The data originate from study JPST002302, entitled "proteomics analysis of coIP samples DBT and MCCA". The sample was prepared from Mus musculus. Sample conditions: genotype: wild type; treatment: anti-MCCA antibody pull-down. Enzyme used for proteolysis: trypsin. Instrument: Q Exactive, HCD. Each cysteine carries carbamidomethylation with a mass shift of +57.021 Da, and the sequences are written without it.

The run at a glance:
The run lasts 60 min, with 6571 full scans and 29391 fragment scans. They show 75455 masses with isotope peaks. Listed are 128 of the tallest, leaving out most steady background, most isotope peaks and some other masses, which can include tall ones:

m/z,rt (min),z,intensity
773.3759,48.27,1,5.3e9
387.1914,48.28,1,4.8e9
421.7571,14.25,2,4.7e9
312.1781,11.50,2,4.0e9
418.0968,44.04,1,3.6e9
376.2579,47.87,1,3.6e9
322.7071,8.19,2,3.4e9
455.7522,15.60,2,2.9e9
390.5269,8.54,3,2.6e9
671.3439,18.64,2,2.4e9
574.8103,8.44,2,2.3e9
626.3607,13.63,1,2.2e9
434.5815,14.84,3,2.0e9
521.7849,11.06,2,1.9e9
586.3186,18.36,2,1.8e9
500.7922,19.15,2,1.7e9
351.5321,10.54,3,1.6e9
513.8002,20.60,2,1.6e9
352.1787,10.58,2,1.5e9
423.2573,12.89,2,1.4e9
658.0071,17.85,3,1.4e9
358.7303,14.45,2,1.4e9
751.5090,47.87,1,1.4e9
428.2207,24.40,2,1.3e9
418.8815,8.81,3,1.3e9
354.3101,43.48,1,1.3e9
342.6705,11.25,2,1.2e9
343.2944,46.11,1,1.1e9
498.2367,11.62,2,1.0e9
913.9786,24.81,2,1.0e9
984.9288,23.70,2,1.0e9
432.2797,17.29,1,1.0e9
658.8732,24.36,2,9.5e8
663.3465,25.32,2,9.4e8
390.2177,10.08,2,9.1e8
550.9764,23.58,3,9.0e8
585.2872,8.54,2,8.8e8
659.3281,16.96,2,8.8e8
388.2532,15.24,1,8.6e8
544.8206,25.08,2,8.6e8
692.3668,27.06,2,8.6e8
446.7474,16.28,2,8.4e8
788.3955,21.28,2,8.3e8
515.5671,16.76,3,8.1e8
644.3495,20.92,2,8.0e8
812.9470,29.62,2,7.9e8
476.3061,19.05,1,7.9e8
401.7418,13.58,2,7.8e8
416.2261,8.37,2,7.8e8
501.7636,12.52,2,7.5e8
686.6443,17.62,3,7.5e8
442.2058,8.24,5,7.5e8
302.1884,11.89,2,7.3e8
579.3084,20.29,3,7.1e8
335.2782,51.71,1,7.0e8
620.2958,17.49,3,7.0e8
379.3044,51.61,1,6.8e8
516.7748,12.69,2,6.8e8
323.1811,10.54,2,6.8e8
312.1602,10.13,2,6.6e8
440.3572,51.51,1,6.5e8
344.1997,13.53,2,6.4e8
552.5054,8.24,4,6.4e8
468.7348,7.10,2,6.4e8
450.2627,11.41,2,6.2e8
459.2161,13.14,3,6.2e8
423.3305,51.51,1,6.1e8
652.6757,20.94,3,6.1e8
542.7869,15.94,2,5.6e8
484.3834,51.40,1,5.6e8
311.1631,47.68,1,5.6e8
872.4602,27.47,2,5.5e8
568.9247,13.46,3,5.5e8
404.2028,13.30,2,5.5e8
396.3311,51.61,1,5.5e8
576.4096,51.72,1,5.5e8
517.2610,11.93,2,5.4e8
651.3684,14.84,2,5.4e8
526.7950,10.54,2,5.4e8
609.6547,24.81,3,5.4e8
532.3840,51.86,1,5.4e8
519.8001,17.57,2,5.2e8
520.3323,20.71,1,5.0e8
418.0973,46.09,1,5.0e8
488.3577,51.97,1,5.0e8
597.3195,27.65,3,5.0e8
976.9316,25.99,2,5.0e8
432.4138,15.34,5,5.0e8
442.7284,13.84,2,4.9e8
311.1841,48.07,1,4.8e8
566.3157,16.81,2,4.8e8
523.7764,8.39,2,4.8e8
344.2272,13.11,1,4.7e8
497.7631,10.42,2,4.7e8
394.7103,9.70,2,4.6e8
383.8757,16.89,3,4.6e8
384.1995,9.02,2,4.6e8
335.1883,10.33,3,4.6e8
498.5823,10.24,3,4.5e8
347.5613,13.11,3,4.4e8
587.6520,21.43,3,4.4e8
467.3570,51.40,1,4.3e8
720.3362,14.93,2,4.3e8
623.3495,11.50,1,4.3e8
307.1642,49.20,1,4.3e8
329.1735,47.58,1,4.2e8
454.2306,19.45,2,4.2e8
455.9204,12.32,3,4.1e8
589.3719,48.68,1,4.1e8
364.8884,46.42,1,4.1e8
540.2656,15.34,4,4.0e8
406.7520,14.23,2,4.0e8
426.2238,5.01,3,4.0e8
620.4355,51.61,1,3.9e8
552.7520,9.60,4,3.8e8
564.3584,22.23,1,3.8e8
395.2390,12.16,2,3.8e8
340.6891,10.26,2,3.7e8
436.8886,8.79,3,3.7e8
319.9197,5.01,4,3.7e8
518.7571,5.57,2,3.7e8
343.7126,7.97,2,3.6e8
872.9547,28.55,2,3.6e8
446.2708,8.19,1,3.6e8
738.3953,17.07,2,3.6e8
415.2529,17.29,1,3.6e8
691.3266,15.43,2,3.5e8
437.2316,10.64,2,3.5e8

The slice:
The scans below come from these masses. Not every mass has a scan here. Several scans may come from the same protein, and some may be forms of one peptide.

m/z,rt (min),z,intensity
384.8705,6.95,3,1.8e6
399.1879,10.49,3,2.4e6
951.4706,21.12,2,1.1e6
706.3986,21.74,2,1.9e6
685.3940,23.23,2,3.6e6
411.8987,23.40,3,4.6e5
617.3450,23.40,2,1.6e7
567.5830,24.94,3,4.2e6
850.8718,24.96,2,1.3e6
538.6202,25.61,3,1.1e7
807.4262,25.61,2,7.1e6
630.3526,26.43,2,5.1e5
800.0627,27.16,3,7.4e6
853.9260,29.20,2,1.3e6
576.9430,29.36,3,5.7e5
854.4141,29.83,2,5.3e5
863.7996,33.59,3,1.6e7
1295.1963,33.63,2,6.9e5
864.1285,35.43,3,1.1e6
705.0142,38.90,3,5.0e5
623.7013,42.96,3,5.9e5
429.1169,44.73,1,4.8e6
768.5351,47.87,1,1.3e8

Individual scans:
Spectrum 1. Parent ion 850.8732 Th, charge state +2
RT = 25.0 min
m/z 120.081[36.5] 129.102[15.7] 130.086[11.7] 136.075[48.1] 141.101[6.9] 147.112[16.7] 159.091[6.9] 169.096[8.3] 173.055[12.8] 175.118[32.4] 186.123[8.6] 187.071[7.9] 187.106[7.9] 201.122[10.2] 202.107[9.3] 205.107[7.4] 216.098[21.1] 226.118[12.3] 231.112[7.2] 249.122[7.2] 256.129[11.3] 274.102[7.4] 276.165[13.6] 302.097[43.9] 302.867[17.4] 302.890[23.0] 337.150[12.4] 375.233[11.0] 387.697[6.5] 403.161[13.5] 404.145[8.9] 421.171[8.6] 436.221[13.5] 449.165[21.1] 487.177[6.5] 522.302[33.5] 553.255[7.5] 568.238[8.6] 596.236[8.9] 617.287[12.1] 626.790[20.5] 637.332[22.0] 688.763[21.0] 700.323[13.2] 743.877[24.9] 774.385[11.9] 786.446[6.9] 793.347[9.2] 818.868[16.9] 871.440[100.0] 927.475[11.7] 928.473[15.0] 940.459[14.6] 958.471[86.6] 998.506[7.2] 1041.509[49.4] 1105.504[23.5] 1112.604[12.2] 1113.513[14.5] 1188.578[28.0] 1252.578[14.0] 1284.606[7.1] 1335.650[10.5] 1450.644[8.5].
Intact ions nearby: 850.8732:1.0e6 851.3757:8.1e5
What it could be:
1. N[+0.9840]GEFFM[+15.9949]SPHDFVTR, 0.99
Ion assignments: F immonium (120.08), b2 (173.06), y1 (175.12), int. GE (187.07), int. VT (201.12), a3 (274.10), y2 (276.17), b3 (302.10), y3 (375.23), a4 (421.17), y7 2+ (436.22), b4 (449.17), y4 (522.30), y9 2+ (553.26), a5 (568.24), b5 (596.24), y10 2+ (626.79), y5 (637.33), y11 2+ (700.32), y6 (774.39), y13 2+ (793.35), precursor-CH4SO 2+ (818.87), y7 (871.44), y8-H2O (940.46), y8 (958.47), y9-CH4SO (1041.51), y9 (1105.50), y10-CH4SO (1188.58), y10 (1252.58), y11-CH4SO (1335.65)

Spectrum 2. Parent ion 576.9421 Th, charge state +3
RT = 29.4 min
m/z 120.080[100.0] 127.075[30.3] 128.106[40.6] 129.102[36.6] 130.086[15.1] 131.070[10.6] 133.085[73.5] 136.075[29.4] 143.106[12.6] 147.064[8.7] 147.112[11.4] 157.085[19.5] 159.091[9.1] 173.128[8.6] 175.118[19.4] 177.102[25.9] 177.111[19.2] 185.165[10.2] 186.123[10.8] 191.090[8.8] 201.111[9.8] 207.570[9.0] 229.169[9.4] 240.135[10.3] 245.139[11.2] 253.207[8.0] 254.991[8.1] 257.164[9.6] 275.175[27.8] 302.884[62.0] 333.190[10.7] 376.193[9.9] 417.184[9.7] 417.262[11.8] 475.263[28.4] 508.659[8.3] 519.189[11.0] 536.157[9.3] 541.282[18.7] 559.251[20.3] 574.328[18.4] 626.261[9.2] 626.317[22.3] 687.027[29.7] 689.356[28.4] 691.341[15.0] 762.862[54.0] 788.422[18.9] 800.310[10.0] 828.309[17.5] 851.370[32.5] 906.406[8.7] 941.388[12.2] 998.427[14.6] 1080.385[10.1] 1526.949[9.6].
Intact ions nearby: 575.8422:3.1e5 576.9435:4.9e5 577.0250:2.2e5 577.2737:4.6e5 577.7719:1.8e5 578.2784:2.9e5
What it could be:
1. GFGTDEQAIVDVVSNR plus a sodium ion in place of a proton (+21.982 Da), site not determined, 0.90
Ion assignments: F immonium (120.08), y1 (175.12), a2 (177.10), y3 (376.19), y4 (475.26), y5 (574.33), y11 2+ (626.32), y6 (689.36), y14 2+ (762.86), y7 (788.42), a8 (800.31), b8 (828.31), b9 (941.39)

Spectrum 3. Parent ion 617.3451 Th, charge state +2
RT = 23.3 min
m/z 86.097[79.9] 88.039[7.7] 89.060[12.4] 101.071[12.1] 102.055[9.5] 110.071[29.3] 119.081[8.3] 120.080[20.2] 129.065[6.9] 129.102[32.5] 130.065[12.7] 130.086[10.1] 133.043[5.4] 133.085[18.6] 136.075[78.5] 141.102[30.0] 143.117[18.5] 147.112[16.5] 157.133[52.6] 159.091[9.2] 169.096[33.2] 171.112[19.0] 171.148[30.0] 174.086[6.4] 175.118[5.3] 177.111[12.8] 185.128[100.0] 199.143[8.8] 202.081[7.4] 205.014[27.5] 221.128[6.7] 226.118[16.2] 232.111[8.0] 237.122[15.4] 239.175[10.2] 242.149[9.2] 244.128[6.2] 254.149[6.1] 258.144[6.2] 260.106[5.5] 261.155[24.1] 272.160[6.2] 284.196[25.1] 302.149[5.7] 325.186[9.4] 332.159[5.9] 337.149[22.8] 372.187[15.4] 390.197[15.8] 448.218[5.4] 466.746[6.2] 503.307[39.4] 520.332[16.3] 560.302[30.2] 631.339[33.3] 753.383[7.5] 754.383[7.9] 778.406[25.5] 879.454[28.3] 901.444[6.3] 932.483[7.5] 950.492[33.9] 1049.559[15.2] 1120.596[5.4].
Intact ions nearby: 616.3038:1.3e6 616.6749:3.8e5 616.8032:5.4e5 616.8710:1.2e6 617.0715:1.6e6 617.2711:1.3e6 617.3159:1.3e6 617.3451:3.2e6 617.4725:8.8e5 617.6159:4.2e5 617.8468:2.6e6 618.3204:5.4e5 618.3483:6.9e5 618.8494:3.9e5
What it could be:
1. LAVATFAGIENK, 0.99
Ion assignments: L/I immonium (86.10), int. AG-CO (101.07), E immonium (102.06), F immonium (120.08), int. AG (129.07), y1-H2O (129.10), y1-NH3 (130.09), int. AV-CO (143.12), y1 (147.11), a2 (157.13), int. AV (171.11), b2 (185.13), int. AVA (242.15), y2-NH3 (244.13), int. VAT-H2O (254.15), y2 (261.16), int. VAT (272.16), b3 (284.20), y3-H2O (372.19), y3 (390.20), y9-H2O 2+ (466.75), y5 (560.30), y6 (631.34), y7 (778.41), y8 (879.45), y9-H2O (932.48), y9 (950.49), y10 (1049.56), y11 (1120.60)

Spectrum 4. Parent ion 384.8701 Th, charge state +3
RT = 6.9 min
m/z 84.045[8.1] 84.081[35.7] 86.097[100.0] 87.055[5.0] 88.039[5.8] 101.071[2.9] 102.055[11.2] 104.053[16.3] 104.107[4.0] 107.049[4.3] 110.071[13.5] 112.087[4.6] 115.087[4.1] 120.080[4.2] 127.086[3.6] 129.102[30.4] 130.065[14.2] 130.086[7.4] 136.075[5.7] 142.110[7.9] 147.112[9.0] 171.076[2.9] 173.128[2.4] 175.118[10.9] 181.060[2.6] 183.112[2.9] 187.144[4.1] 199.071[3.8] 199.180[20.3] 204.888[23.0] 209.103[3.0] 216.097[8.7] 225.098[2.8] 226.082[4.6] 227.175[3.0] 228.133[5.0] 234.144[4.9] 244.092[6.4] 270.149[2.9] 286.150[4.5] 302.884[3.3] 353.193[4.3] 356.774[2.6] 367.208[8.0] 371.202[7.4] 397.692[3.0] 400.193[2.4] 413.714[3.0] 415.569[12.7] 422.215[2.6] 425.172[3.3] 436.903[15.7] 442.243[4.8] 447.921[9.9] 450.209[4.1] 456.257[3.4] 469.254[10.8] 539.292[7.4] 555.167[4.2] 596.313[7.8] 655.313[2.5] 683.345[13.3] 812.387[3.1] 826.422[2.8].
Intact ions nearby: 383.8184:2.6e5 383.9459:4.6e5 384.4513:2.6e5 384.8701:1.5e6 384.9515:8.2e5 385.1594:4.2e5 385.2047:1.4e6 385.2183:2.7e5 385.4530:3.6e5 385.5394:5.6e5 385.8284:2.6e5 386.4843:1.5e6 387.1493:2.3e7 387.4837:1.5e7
What it could be:
1. LLNESGPAHSK, 0.99
Ion assignments: E-H2O immonium (84.05), K-NH3 immonium (84.08), L/I immonium (86.10), N immonium (87.06), E immonium (102.06), H immonium (110.07), y1-H2O (129.10), y1-NH3 (130.09), y1 (147.11), a2 (199.18), b2 (227.18), y2 (234.14), y5 2+ (270.15), y3-H2O (353.19), y3 (371.20), y8-H2O 2+ (397.69), y4 (442.24), y5 (539.29), y6 (596.31), y7 (683.35), y8 (812.39)

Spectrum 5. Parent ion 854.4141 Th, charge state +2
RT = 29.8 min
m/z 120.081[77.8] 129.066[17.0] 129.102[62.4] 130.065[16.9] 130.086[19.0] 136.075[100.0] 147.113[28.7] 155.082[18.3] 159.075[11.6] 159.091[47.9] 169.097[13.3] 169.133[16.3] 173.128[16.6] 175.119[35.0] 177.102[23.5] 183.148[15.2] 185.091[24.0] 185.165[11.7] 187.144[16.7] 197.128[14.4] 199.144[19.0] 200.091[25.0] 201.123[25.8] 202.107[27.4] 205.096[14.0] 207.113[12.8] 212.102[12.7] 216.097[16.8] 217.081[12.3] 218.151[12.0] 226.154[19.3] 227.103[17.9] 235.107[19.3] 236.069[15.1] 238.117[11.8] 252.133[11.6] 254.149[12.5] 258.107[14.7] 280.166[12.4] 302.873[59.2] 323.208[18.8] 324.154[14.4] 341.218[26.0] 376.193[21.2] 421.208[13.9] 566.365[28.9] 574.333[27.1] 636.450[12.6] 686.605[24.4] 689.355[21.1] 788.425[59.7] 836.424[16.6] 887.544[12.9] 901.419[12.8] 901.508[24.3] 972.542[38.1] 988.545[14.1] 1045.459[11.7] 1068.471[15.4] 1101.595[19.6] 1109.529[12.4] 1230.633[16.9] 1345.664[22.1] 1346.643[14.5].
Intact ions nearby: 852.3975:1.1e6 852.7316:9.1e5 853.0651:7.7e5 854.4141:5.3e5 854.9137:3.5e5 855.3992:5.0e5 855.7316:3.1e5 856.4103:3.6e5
Compared with scan 2, the neutral mass is about 20.99 Da lighter. Recurring here: that scan's y1, y3, y5, y6 and y7.
What it could be:
1. GFGTDEQ[+0.9840]AIVDVVSNR, 0.99
Ion assignments: F immonium (120.08), y1 (175.12), a2 (177.10), b2 (205.10), y3 (376.19), y5 (574.33), y6 (689.36), y7 (788.43), y8 (901.51), y9 (972.54), y10 (1101.60), y11 (1230.63), y12 (1345.66)

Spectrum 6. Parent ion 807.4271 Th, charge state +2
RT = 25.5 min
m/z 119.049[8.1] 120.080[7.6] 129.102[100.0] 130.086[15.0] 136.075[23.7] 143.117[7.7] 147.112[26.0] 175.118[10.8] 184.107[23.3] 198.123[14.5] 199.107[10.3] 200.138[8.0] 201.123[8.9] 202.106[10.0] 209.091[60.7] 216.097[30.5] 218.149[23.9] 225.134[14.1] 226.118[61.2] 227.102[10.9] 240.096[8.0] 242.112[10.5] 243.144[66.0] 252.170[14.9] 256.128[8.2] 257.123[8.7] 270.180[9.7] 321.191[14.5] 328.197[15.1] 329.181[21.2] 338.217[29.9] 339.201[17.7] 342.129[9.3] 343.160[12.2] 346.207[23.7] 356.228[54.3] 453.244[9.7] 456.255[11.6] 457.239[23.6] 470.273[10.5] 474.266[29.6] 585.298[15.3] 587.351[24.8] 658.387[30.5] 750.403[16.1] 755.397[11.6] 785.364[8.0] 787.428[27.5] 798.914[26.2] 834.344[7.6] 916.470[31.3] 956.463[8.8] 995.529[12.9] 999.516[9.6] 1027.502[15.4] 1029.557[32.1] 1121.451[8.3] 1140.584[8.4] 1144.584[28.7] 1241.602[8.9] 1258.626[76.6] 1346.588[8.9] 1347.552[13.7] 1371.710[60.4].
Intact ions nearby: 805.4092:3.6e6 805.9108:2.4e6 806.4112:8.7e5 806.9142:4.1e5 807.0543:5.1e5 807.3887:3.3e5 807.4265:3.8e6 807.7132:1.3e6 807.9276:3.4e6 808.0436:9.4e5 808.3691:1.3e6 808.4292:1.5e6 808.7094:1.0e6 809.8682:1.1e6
What it could be:
1. NKLNDLEEALQQAK, 0.99
Ion assignments: y1-H2O (129.10), y1-NH3 (130.09), y1 (147.11), y2-H2O (200.14), y2-NH3 (201.12), y2 (218.15), b2-H2O (225.13), b2-NH3 (226.12), b2 (243.14), int. QQ (257.12), y3-H2O (328.20), y3-NH3 (329.18), b3-H2O (338.22), b3-NH3 (339.20), int. LND (343.16), y3 (346.21), b3 (356.23), b4-NH3 (453.24), y4-H2O (456.26), y4-NH3 (457.24), b4 (470.27), y4 (474.27), b5 (585.30), y5 (587.35), y6 (658.39), y13 2+ (750.40), y7 (787.43), precursor-NH3 2+ (798.91), y8 (916.47), b8 (956.46), b9 (1027.50), y9 (1029.56), b10 (1140.58), y10 (1144.58), y11-NH3 (1241.60), y11 (1258.63), y12 (1371.71)

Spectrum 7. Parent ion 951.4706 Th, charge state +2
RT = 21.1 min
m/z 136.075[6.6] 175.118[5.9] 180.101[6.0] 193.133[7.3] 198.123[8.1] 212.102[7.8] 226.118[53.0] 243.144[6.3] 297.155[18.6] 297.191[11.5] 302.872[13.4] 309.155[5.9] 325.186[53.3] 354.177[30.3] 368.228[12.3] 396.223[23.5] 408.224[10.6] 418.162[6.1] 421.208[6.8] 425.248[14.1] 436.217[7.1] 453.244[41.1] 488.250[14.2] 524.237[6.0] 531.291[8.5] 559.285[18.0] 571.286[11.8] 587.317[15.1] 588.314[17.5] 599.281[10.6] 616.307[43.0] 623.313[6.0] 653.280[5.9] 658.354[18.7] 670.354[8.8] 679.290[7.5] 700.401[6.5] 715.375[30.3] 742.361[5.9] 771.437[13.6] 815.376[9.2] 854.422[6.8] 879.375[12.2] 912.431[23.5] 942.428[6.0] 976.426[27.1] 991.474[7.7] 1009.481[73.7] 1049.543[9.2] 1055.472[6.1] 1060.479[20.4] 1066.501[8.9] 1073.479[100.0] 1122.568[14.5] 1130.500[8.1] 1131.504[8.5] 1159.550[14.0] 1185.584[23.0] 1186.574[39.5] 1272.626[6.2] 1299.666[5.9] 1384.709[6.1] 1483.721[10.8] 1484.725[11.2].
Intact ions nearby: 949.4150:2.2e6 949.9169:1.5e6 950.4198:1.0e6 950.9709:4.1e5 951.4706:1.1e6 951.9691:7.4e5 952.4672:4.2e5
What it could be:
1. SVSSRSSSCKSLLSSSSR, 0.30
Ion assignments: y1 (175.12), y4 (436.22), b10 (1066.50)

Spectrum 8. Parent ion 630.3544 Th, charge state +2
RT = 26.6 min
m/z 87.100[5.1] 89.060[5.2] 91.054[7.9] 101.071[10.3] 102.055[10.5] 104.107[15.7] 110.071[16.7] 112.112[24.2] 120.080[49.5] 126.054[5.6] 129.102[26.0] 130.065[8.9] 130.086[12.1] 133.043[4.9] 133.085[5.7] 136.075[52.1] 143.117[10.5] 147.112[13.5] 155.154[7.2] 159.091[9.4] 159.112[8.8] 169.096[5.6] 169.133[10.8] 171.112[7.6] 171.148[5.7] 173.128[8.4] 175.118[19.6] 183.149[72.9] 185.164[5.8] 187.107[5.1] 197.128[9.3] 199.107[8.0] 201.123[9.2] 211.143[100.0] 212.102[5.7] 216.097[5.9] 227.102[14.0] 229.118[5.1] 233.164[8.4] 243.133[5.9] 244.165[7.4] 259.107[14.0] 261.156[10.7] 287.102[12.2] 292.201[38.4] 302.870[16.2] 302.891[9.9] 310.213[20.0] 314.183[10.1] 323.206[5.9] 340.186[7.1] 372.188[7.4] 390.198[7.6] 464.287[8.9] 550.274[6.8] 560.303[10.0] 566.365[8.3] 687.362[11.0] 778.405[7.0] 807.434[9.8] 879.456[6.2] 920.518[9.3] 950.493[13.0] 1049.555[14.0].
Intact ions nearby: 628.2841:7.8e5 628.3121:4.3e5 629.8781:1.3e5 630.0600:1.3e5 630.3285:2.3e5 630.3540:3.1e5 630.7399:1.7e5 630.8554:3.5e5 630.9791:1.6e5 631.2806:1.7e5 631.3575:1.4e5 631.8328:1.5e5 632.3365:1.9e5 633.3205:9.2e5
Compared with scan 3, the neutral mass is about 26.02 Da heavier. The peaks in common include scan 3's y1, y2, y3, y5, y7, y8, y9 and y10. Shifted by that mass: that scan's b2 to 211.14, b3 to 310.21.
What it could be:
1. [+26.0157]-LAVATFAGIENK, 0.80
Ion assignments: E immonium (102.06), a1 (112.11), F immonium (120.08), y1-H2O (129.10), y1-NH3 (130.09), int. AV-CO (143.12), y1 (147.11), int. AV (171.11), a2 (183.15), b2 (211.14), int. IE (243.13), y2 (261.16), b3-H2O (292.20), b3 (310.21), y3-H2O (372.19), y3 (390.20), b5-H2O (464.29), y5 (560.30), y7 (778.41), y8 (879.46), y9 (950.49), y10 (1049.56)

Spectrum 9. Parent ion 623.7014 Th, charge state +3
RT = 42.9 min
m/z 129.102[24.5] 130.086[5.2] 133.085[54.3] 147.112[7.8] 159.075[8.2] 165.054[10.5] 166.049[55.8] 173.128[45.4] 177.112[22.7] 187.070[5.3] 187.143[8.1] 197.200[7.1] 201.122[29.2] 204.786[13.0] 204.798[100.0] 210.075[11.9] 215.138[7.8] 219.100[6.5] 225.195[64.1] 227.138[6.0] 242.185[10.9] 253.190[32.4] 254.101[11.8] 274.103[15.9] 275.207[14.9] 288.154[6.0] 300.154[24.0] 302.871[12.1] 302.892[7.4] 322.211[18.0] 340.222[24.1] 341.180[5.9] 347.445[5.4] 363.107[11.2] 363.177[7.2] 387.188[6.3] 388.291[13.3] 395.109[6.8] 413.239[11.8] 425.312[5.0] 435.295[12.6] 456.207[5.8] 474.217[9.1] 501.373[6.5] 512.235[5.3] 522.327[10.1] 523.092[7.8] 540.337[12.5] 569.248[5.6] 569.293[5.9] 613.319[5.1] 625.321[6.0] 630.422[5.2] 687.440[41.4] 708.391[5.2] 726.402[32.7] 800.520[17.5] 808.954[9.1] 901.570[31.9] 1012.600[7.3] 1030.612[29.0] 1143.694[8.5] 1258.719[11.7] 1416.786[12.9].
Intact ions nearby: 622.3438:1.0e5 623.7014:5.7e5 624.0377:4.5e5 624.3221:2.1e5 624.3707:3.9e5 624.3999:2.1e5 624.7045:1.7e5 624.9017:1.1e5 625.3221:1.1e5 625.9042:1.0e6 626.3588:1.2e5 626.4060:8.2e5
What it could be:
1. [+26.0157]-ILSISADIETIGEILKK, 0.85
Ion assignments: y1-H2O (129.10), y1-NH3 (130.09), y1 (147.11), int. SA (159.08), int. LS-CO (173.13), int. AD (187.07), int. TI-CO (187.14), int. LS (201.12), int. TI (215.14), a2 (225.20), int. LK (242.19), b2 (253.19), int. SAD (274.10), y2 (275.21), int. SIS (288.15), int. ADI (300.15), b3-H2O (322.21), b3 (340.22), int. ISAD (387.19), y3 (388.29), int. IGEI (413.24), b4-H2O (435.30), y4 (501.37), b5-H2O (522.33), b5 (540.34), y5 (630.42), y6 (687.44), b7-H2O (708.39), b7 (726.40), y7 (800.52), y15 2+ (808.95), y8 (901.57), y9-H2O (1012.60), y9 (1030.61), y10 (1143.69), y11 (1258.72), y13 (1416.79)

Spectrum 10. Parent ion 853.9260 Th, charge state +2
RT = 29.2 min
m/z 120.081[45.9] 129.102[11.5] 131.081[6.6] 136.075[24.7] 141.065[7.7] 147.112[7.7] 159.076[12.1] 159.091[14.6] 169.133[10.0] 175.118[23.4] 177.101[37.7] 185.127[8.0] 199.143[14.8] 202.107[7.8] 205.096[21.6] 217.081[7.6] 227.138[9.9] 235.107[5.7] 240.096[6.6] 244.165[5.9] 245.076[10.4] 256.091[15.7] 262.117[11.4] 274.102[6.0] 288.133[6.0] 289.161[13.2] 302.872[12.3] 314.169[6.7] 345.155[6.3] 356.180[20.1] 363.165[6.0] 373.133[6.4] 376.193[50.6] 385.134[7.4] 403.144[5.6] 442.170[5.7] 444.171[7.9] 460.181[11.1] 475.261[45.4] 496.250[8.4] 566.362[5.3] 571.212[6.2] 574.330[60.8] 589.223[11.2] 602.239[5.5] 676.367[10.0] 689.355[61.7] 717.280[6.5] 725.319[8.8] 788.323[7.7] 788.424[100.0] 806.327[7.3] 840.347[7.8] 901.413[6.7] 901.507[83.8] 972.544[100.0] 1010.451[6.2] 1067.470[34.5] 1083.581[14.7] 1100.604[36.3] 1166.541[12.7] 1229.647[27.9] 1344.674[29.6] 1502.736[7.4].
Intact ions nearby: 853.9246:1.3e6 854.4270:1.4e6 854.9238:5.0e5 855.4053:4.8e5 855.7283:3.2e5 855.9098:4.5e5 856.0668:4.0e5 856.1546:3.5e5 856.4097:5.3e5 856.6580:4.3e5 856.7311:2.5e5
Relative to scan 5, the neutral mass is about 0.98 Da lighter. The peaks in common include scan 5's b2, y1, y3, y5, y6, y7, y8 and y9. Moved by the same mass: that scan's y10 to 1100.60, y11 to 1229.65, y12 to 1344.67.
What it could be:
1. GFGTDEQAIVDVVSNR, 0.90
Ion assignments: F immonium (120.08), int. GT-CO (131.08), int. GT-H2O (141.07), int. GT (159.08), y1 (175.12), a2 (177.10), int. AI (185.13), int. VV (199.14), b2 (205.10), int. TD (217.08), int. DE (245.08), int. GTD-H2O (256.09), b3 (262.12), int. GTD (274.10), y2 (289.16), int. VDV (314.17), b4-H2O (345.16), b4 (363.17), int. DEQ (373.13), y3 (376.19), int. GTDE (403.14), int. DEQA (444.17), b5-H2O (460.18), y4 (475.26), y5 (574.33), b6-H2O (589.22), y6 (689.36), b7-H2O (717.28), b8-H2O (788.32), y7 (788.42), b8 (806.33), y8 (901.51), y9 (972.54), y10-NH3 (1083.58), y10 (1100.60), y11 (1229.65), y12 (1344.67), y14 (1502.74)

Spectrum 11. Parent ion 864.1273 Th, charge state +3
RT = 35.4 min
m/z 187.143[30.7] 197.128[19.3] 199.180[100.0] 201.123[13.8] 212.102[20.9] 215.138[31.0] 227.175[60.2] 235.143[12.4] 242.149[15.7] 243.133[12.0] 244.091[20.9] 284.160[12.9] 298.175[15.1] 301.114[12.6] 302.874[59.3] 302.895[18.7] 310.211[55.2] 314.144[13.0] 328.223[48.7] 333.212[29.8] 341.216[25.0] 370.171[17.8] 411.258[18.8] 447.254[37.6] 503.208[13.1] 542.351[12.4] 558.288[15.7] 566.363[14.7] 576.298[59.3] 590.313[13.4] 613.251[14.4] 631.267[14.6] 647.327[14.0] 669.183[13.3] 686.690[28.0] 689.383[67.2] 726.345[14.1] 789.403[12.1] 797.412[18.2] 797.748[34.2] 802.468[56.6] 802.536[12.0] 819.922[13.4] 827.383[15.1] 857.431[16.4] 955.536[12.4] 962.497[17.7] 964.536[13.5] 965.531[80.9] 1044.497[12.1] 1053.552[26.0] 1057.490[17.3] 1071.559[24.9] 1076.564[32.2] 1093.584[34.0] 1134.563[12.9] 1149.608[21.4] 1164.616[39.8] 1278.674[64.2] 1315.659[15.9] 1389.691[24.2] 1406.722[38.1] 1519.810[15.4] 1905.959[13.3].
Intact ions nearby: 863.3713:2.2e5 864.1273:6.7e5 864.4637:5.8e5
What it could be:
1. IITITGTQDQIQNAQYLLQ[+0.9840]NSVK, 0.98
Ion assignments: int. IT-CO (187.14), int. IT-H2O (197.13), a2 (199.18), int. IT (215.14), b2 (227.18), int. QI (242.15), int. LQ[+0.9840] (243.13), int. QD (244.09), b3-H2O (310.21), int. QNA (314.14), b3 (328.22), y3 (333.21), y4 (447.25), b5 (542.35), y5-H2O (558.29), y5 (576.30), y6 (689.38), y7 (802.47), y8 (965.53), b10-H2O (1053.55), b10 (1071.56), y9-NH3 (1076.56), y9 (1093.58), y10 (1164.62), y11 (1278.67), y12-NH3 (1389.69), y12 (1406.72), y13 (1519.81)

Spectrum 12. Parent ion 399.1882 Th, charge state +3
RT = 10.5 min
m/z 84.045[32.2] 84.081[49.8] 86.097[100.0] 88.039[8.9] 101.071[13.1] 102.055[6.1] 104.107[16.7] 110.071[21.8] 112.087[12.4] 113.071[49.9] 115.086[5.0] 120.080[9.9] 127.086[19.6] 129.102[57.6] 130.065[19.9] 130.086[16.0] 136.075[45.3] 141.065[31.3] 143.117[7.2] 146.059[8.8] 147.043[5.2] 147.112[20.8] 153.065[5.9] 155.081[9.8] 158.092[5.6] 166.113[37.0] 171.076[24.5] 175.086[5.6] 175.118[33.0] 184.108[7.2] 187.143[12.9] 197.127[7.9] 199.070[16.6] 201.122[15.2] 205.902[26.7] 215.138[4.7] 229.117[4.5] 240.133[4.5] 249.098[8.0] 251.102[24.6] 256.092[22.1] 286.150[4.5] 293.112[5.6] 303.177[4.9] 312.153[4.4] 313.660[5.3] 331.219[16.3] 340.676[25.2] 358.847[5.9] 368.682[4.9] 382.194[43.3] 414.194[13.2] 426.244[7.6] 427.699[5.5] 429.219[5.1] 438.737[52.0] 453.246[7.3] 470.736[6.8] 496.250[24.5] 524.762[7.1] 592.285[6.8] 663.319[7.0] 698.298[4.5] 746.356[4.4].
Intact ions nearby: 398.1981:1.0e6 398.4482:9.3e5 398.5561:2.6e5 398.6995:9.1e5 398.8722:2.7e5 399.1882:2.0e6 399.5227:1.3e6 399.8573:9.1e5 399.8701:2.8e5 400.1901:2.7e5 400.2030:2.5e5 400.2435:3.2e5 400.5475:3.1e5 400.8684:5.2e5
What it could be:
1. [+26.0157]-GGDLM[+15.9949]AYDRR, 0.85
Ion assignments: b1 (84.05), L/I immonium (86.10), D immonium (88.04), R-NH3 immonium (112.09), a2 (113.07), Y immonium (136.08), b2 (141.07), y1-NH3 (158.09), y2 2+ (166.11), y1 (175.12), b3 (256.09), y2 (331.22), y5 2+ (340.68), y6-CH4SO 2+ (382.19), y6 2+ (414.19), y3-NH3 (429.22), y7-CH4SO 2+ (438.74), y7 2+ (470.74), y4-NH3 (592.29), y5-NH3 (663.32)

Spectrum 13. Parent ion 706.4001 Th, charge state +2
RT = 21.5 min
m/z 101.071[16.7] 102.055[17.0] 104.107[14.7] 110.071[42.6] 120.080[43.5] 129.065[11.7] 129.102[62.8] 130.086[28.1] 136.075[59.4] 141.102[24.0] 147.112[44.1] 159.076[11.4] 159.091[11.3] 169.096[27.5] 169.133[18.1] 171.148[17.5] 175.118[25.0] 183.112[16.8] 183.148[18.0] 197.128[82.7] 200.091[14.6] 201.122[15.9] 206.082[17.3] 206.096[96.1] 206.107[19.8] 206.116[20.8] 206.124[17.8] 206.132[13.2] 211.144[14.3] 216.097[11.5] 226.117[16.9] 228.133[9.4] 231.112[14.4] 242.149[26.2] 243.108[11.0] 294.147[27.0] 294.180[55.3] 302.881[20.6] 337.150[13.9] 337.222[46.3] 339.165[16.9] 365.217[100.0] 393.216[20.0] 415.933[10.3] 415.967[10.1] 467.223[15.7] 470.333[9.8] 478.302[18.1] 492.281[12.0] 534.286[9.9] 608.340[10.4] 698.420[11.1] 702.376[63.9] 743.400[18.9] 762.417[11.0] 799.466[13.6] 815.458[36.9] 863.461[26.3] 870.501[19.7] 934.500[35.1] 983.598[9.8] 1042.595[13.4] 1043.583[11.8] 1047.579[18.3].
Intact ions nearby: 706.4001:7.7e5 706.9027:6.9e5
What it could be:
1. [+26.0157]-LGPALATGNVVVM[+15.9949]K, 0.90
Ion assignments: y1-H2O (129.10), y1-NH3 (130.09), y1 (147.11), a2 (169.13), b2 (197.13), int. GPA (226.12), y2 (294.15), b3 (294.18), a4 (337.22), b4 (365.22), y3 (393.22), b5 (478.30), y4 (492.28), y12 2+ (608.34), y7-CH4SO (698.42), y7 (762.42), y8-CH4SO (799.47), y8 (863.46), y9-CH4SO (870.50), y9 (934.50), y10 (1047.58)

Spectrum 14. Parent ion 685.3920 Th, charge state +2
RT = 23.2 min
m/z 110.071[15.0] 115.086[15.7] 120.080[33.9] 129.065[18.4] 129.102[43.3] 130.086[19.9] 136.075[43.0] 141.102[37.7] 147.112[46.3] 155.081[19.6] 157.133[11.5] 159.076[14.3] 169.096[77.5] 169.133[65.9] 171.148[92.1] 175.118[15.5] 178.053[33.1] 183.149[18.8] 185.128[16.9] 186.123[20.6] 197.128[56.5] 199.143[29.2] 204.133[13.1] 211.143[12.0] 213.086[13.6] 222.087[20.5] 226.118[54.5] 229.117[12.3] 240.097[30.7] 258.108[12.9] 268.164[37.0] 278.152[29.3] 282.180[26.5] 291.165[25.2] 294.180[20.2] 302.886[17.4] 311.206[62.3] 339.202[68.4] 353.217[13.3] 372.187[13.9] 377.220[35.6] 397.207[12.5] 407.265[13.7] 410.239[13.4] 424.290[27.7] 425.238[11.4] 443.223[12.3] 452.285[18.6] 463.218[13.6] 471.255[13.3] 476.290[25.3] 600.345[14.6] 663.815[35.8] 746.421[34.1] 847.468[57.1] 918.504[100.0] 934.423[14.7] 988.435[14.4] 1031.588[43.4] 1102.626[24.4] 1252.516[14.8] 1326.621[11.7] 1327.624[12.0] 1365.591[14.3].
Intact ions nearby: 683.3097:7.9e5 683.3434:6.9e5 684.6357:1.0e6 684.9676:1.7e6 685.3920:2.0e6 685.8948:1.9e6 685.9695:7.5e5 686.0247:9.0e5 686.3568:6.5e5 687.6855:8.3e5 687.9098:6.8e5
What it could be:
1. LGPALATGNVVVMK, 0.90
Ion assignments: y1-H2O (129.10), y1-NH3 (130.09), y1 (147.11), int. GPA (226.12), b3 (268.16), y2 (278.15), int. PAL (282.18), a4 (311.21), b4 (339.20), int. PALA (353.22), int. TGNV (372.19), y3 (377.22), a5 (424.29), b5 (452.29), y4 (476.29), y12 2+ (600.35), y7 (746.42), y8 (847.47), y9 (918.50), y10 (1031.59), y11 (1102.63)

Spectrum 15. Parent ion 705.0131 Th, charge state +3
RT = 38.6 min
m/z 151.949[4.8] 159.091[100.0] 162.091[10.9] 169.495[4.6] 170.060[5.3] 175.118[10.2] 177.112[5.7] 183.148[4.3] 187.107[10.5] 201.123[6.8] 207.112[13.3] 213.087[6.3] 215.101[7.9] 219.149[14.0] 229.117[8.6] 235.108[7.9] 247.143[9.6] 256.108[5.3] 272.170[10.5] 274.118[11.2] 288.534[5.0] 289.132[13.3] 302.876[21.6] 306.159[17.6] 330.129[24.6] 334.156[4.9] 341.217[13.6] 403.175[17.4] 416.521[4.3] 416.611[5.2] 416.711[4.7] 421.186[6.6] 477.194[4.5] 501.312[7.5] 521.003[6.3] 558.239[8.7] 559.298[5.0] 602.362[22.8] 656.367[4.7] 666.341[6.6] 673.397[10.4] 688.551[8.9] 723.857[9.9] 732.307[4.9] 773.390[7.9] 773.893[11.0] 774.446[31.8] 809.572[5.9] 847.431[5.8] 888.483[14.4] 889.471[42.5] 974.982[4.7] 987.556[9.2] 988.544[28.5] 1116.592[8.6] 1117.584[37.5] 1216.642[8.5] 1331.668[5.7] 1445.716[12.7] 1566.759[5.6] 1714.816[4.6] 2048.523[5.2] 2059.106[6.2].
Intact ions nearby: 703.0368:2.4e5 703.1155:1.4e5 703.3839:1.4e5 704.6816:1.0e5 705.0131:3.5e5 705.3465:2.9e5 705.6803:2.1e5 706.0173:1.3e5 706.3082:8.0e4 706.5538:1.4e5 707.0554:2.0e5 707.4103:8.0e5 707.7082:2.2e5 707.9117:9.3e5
What it could be: not identified

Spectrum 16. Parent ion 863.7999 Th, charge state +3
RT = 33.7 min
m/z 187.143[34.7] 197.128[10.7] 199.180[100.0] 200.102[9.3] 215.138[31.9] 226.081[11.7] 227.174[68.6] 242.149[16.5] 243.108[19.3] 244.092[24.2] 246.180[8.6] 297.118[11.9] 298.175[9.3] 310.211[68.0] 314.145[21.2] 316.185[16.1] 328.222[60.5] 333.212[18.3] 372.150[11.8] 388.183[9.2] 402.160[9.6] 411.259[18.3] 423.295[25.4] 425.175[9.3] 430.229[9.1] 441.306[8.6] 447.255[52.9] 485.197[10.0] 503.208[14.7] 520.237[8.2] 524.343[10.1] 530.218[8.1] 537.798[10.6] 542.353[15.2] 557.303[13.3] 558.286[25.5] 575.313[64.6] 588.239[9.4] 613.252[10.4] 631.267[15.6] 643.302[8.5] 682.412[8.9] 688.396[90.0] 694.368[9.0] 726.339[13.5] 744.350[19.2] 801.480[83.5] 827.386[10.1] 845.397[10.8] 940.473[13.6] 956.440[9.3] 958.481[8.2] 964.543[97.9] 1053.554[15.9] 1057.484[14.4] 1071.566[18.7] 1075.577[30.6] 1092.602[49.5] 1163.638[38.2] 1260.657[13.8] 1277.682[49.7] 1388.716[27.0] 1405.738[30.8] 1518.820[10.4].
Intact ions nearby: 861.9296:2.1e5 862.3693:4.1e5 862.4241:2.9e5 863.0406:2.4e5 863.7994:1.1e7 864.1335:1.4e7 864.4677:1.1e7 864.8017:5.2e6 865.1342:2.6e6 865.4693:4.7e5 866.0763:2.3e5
Against scan 11, the neutral mass is about 0.98 Da lighter. Recurring here: scan 11's b2, b3, b5, b10, y3 and y4. Moved by the same mass: scan 11's y5 to 575.31, y6 to 688.40, y7 to 801.48, y8 to 964.54, y9 to 1092.60.
What it could be:
1. IITITGTQDQIQNAQYLLQNSVK, 0.99
Ion assignments: int. IT-CO (187.14), int. IT-H2O (197.13), a2 (199.18), int. AQ (200.10), int. IT (215.14), b2 (227.17), int. QI (242.15), int. QN (243.11), int. QD (244.09), y2 (246.18), b3-H2O (310.21), int. QNA (314.15), y3-NH3 (316.19), b3 (328.22), y3 (333.21), int. QDQ (372.15), int. TGTQ (388.18), int. GTQD (402.16), b4-H2O (423.30), y4-NH3 (430.23), b4 (441.31), y4 (447.26), b5-H2O (524.34), y9-H2O 2+ (537.80), b5 (542.35), y5-H2O (557.30), y5-NH3 (558.29), y5 (575.31), b7-H2O (682.41), y6 (688.40), y12-H2O 2+ (694.37), y7 (801.48), y8 (964.54), b10-H2O (1053.55), b10 (1071.57), y9-NH3 (1075.58), y9 (1092.60), y10 (1163.64), y11-NH3 (1260.66), y11 (1277.68), y12-NH3 (1388.72), y12 (1405.74), y13 (1518.82)

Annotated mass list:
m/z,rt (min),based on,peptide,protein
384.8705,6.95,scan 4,LLNESGPAHSK,Stau2
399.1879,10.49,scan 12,[+26.0157]-GGDLM[+15.9949]AYDRR,Hnrnpk
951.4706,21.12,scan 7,SVSSRSSSCKSLLSSSSR (only a guess),-
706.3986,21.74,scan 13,[+26.0157]-LGPALATGNVVVM[+15.9949]K,Aldh2
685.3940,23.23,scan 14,LGPALATGNVVVMK,Aldh2
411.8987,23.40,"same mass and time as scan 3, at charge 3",LAVATFAGIENK,Slc25a13
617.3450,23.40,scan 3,LAVATFAGIENK,Slc25a13
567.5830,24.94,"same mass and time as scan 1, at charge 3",N[+0.9840]GEFFM[+15.9949]SPHDFVTR,Slc25a13
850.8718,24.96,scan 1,N[+0.9840]GEFFM[+15.9949]SPHDFVTR,Slc25a13
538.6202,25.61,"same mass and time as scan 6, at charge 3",NKLNDLEEALQQAK,"KRT2 of Homo sapiens (or a close relative), a contaminant"
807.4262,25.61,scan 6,NKLNDLEEALQQAK,"KRT2 of Homo sapiens (or a close relative), a contaminant"
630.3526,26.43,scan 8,[+26.0157]-LAVATFAGIENK (uncertain),"Slc25a13, if the peptide is right"
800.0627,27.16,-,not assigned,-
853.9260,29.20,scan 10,GFGTDEQAIVDVVSNR,Anxa7
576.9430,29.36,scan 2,"GFGTDEQAIVDVVSNR, carrying a sodium ion in place of a proton (+21.982 Da) at an undetermined site",Anxa7
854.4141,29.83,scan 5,GFGTDEQ[+0.9840]AIVDVVSNR,Anxa7
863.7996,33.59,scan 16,IITITGTQDQIQNAQYLLQNSVK,Hnrnpk
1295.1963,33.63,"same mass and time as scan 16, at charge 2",IITITGTQDQIQNAQYLLQNSVK,Hnrnpk
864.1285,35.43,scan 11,IITITGTQDQIQNAQYLLQ[+0.9840]NSVK,Hnrnpk
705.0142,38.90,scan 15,not assigned,-
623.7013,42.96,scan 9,[+26.0157]-ILSISADIETIGEILKK,Hnrnpk
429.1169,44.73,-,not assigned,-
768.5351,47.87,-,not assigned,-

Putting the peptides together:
- Scans 1 and 3: 2 peptides of Electrogenic aspartate/glutamate antiporter SLC25A13, mitochondrial (Slc25a13, Q9QXX4). These scans cover residues 30-43 and 643-654 of its 676 residues. Scan 8 may belong here too.
- Scans 9, 11, 12 and 16: 3 peptides of Heterogeneous nuclear ribonucleoprotein K (Hnrnpk, P61979). These scans cover residues 87-103, 317-326 and 434-456 of its 463 residues.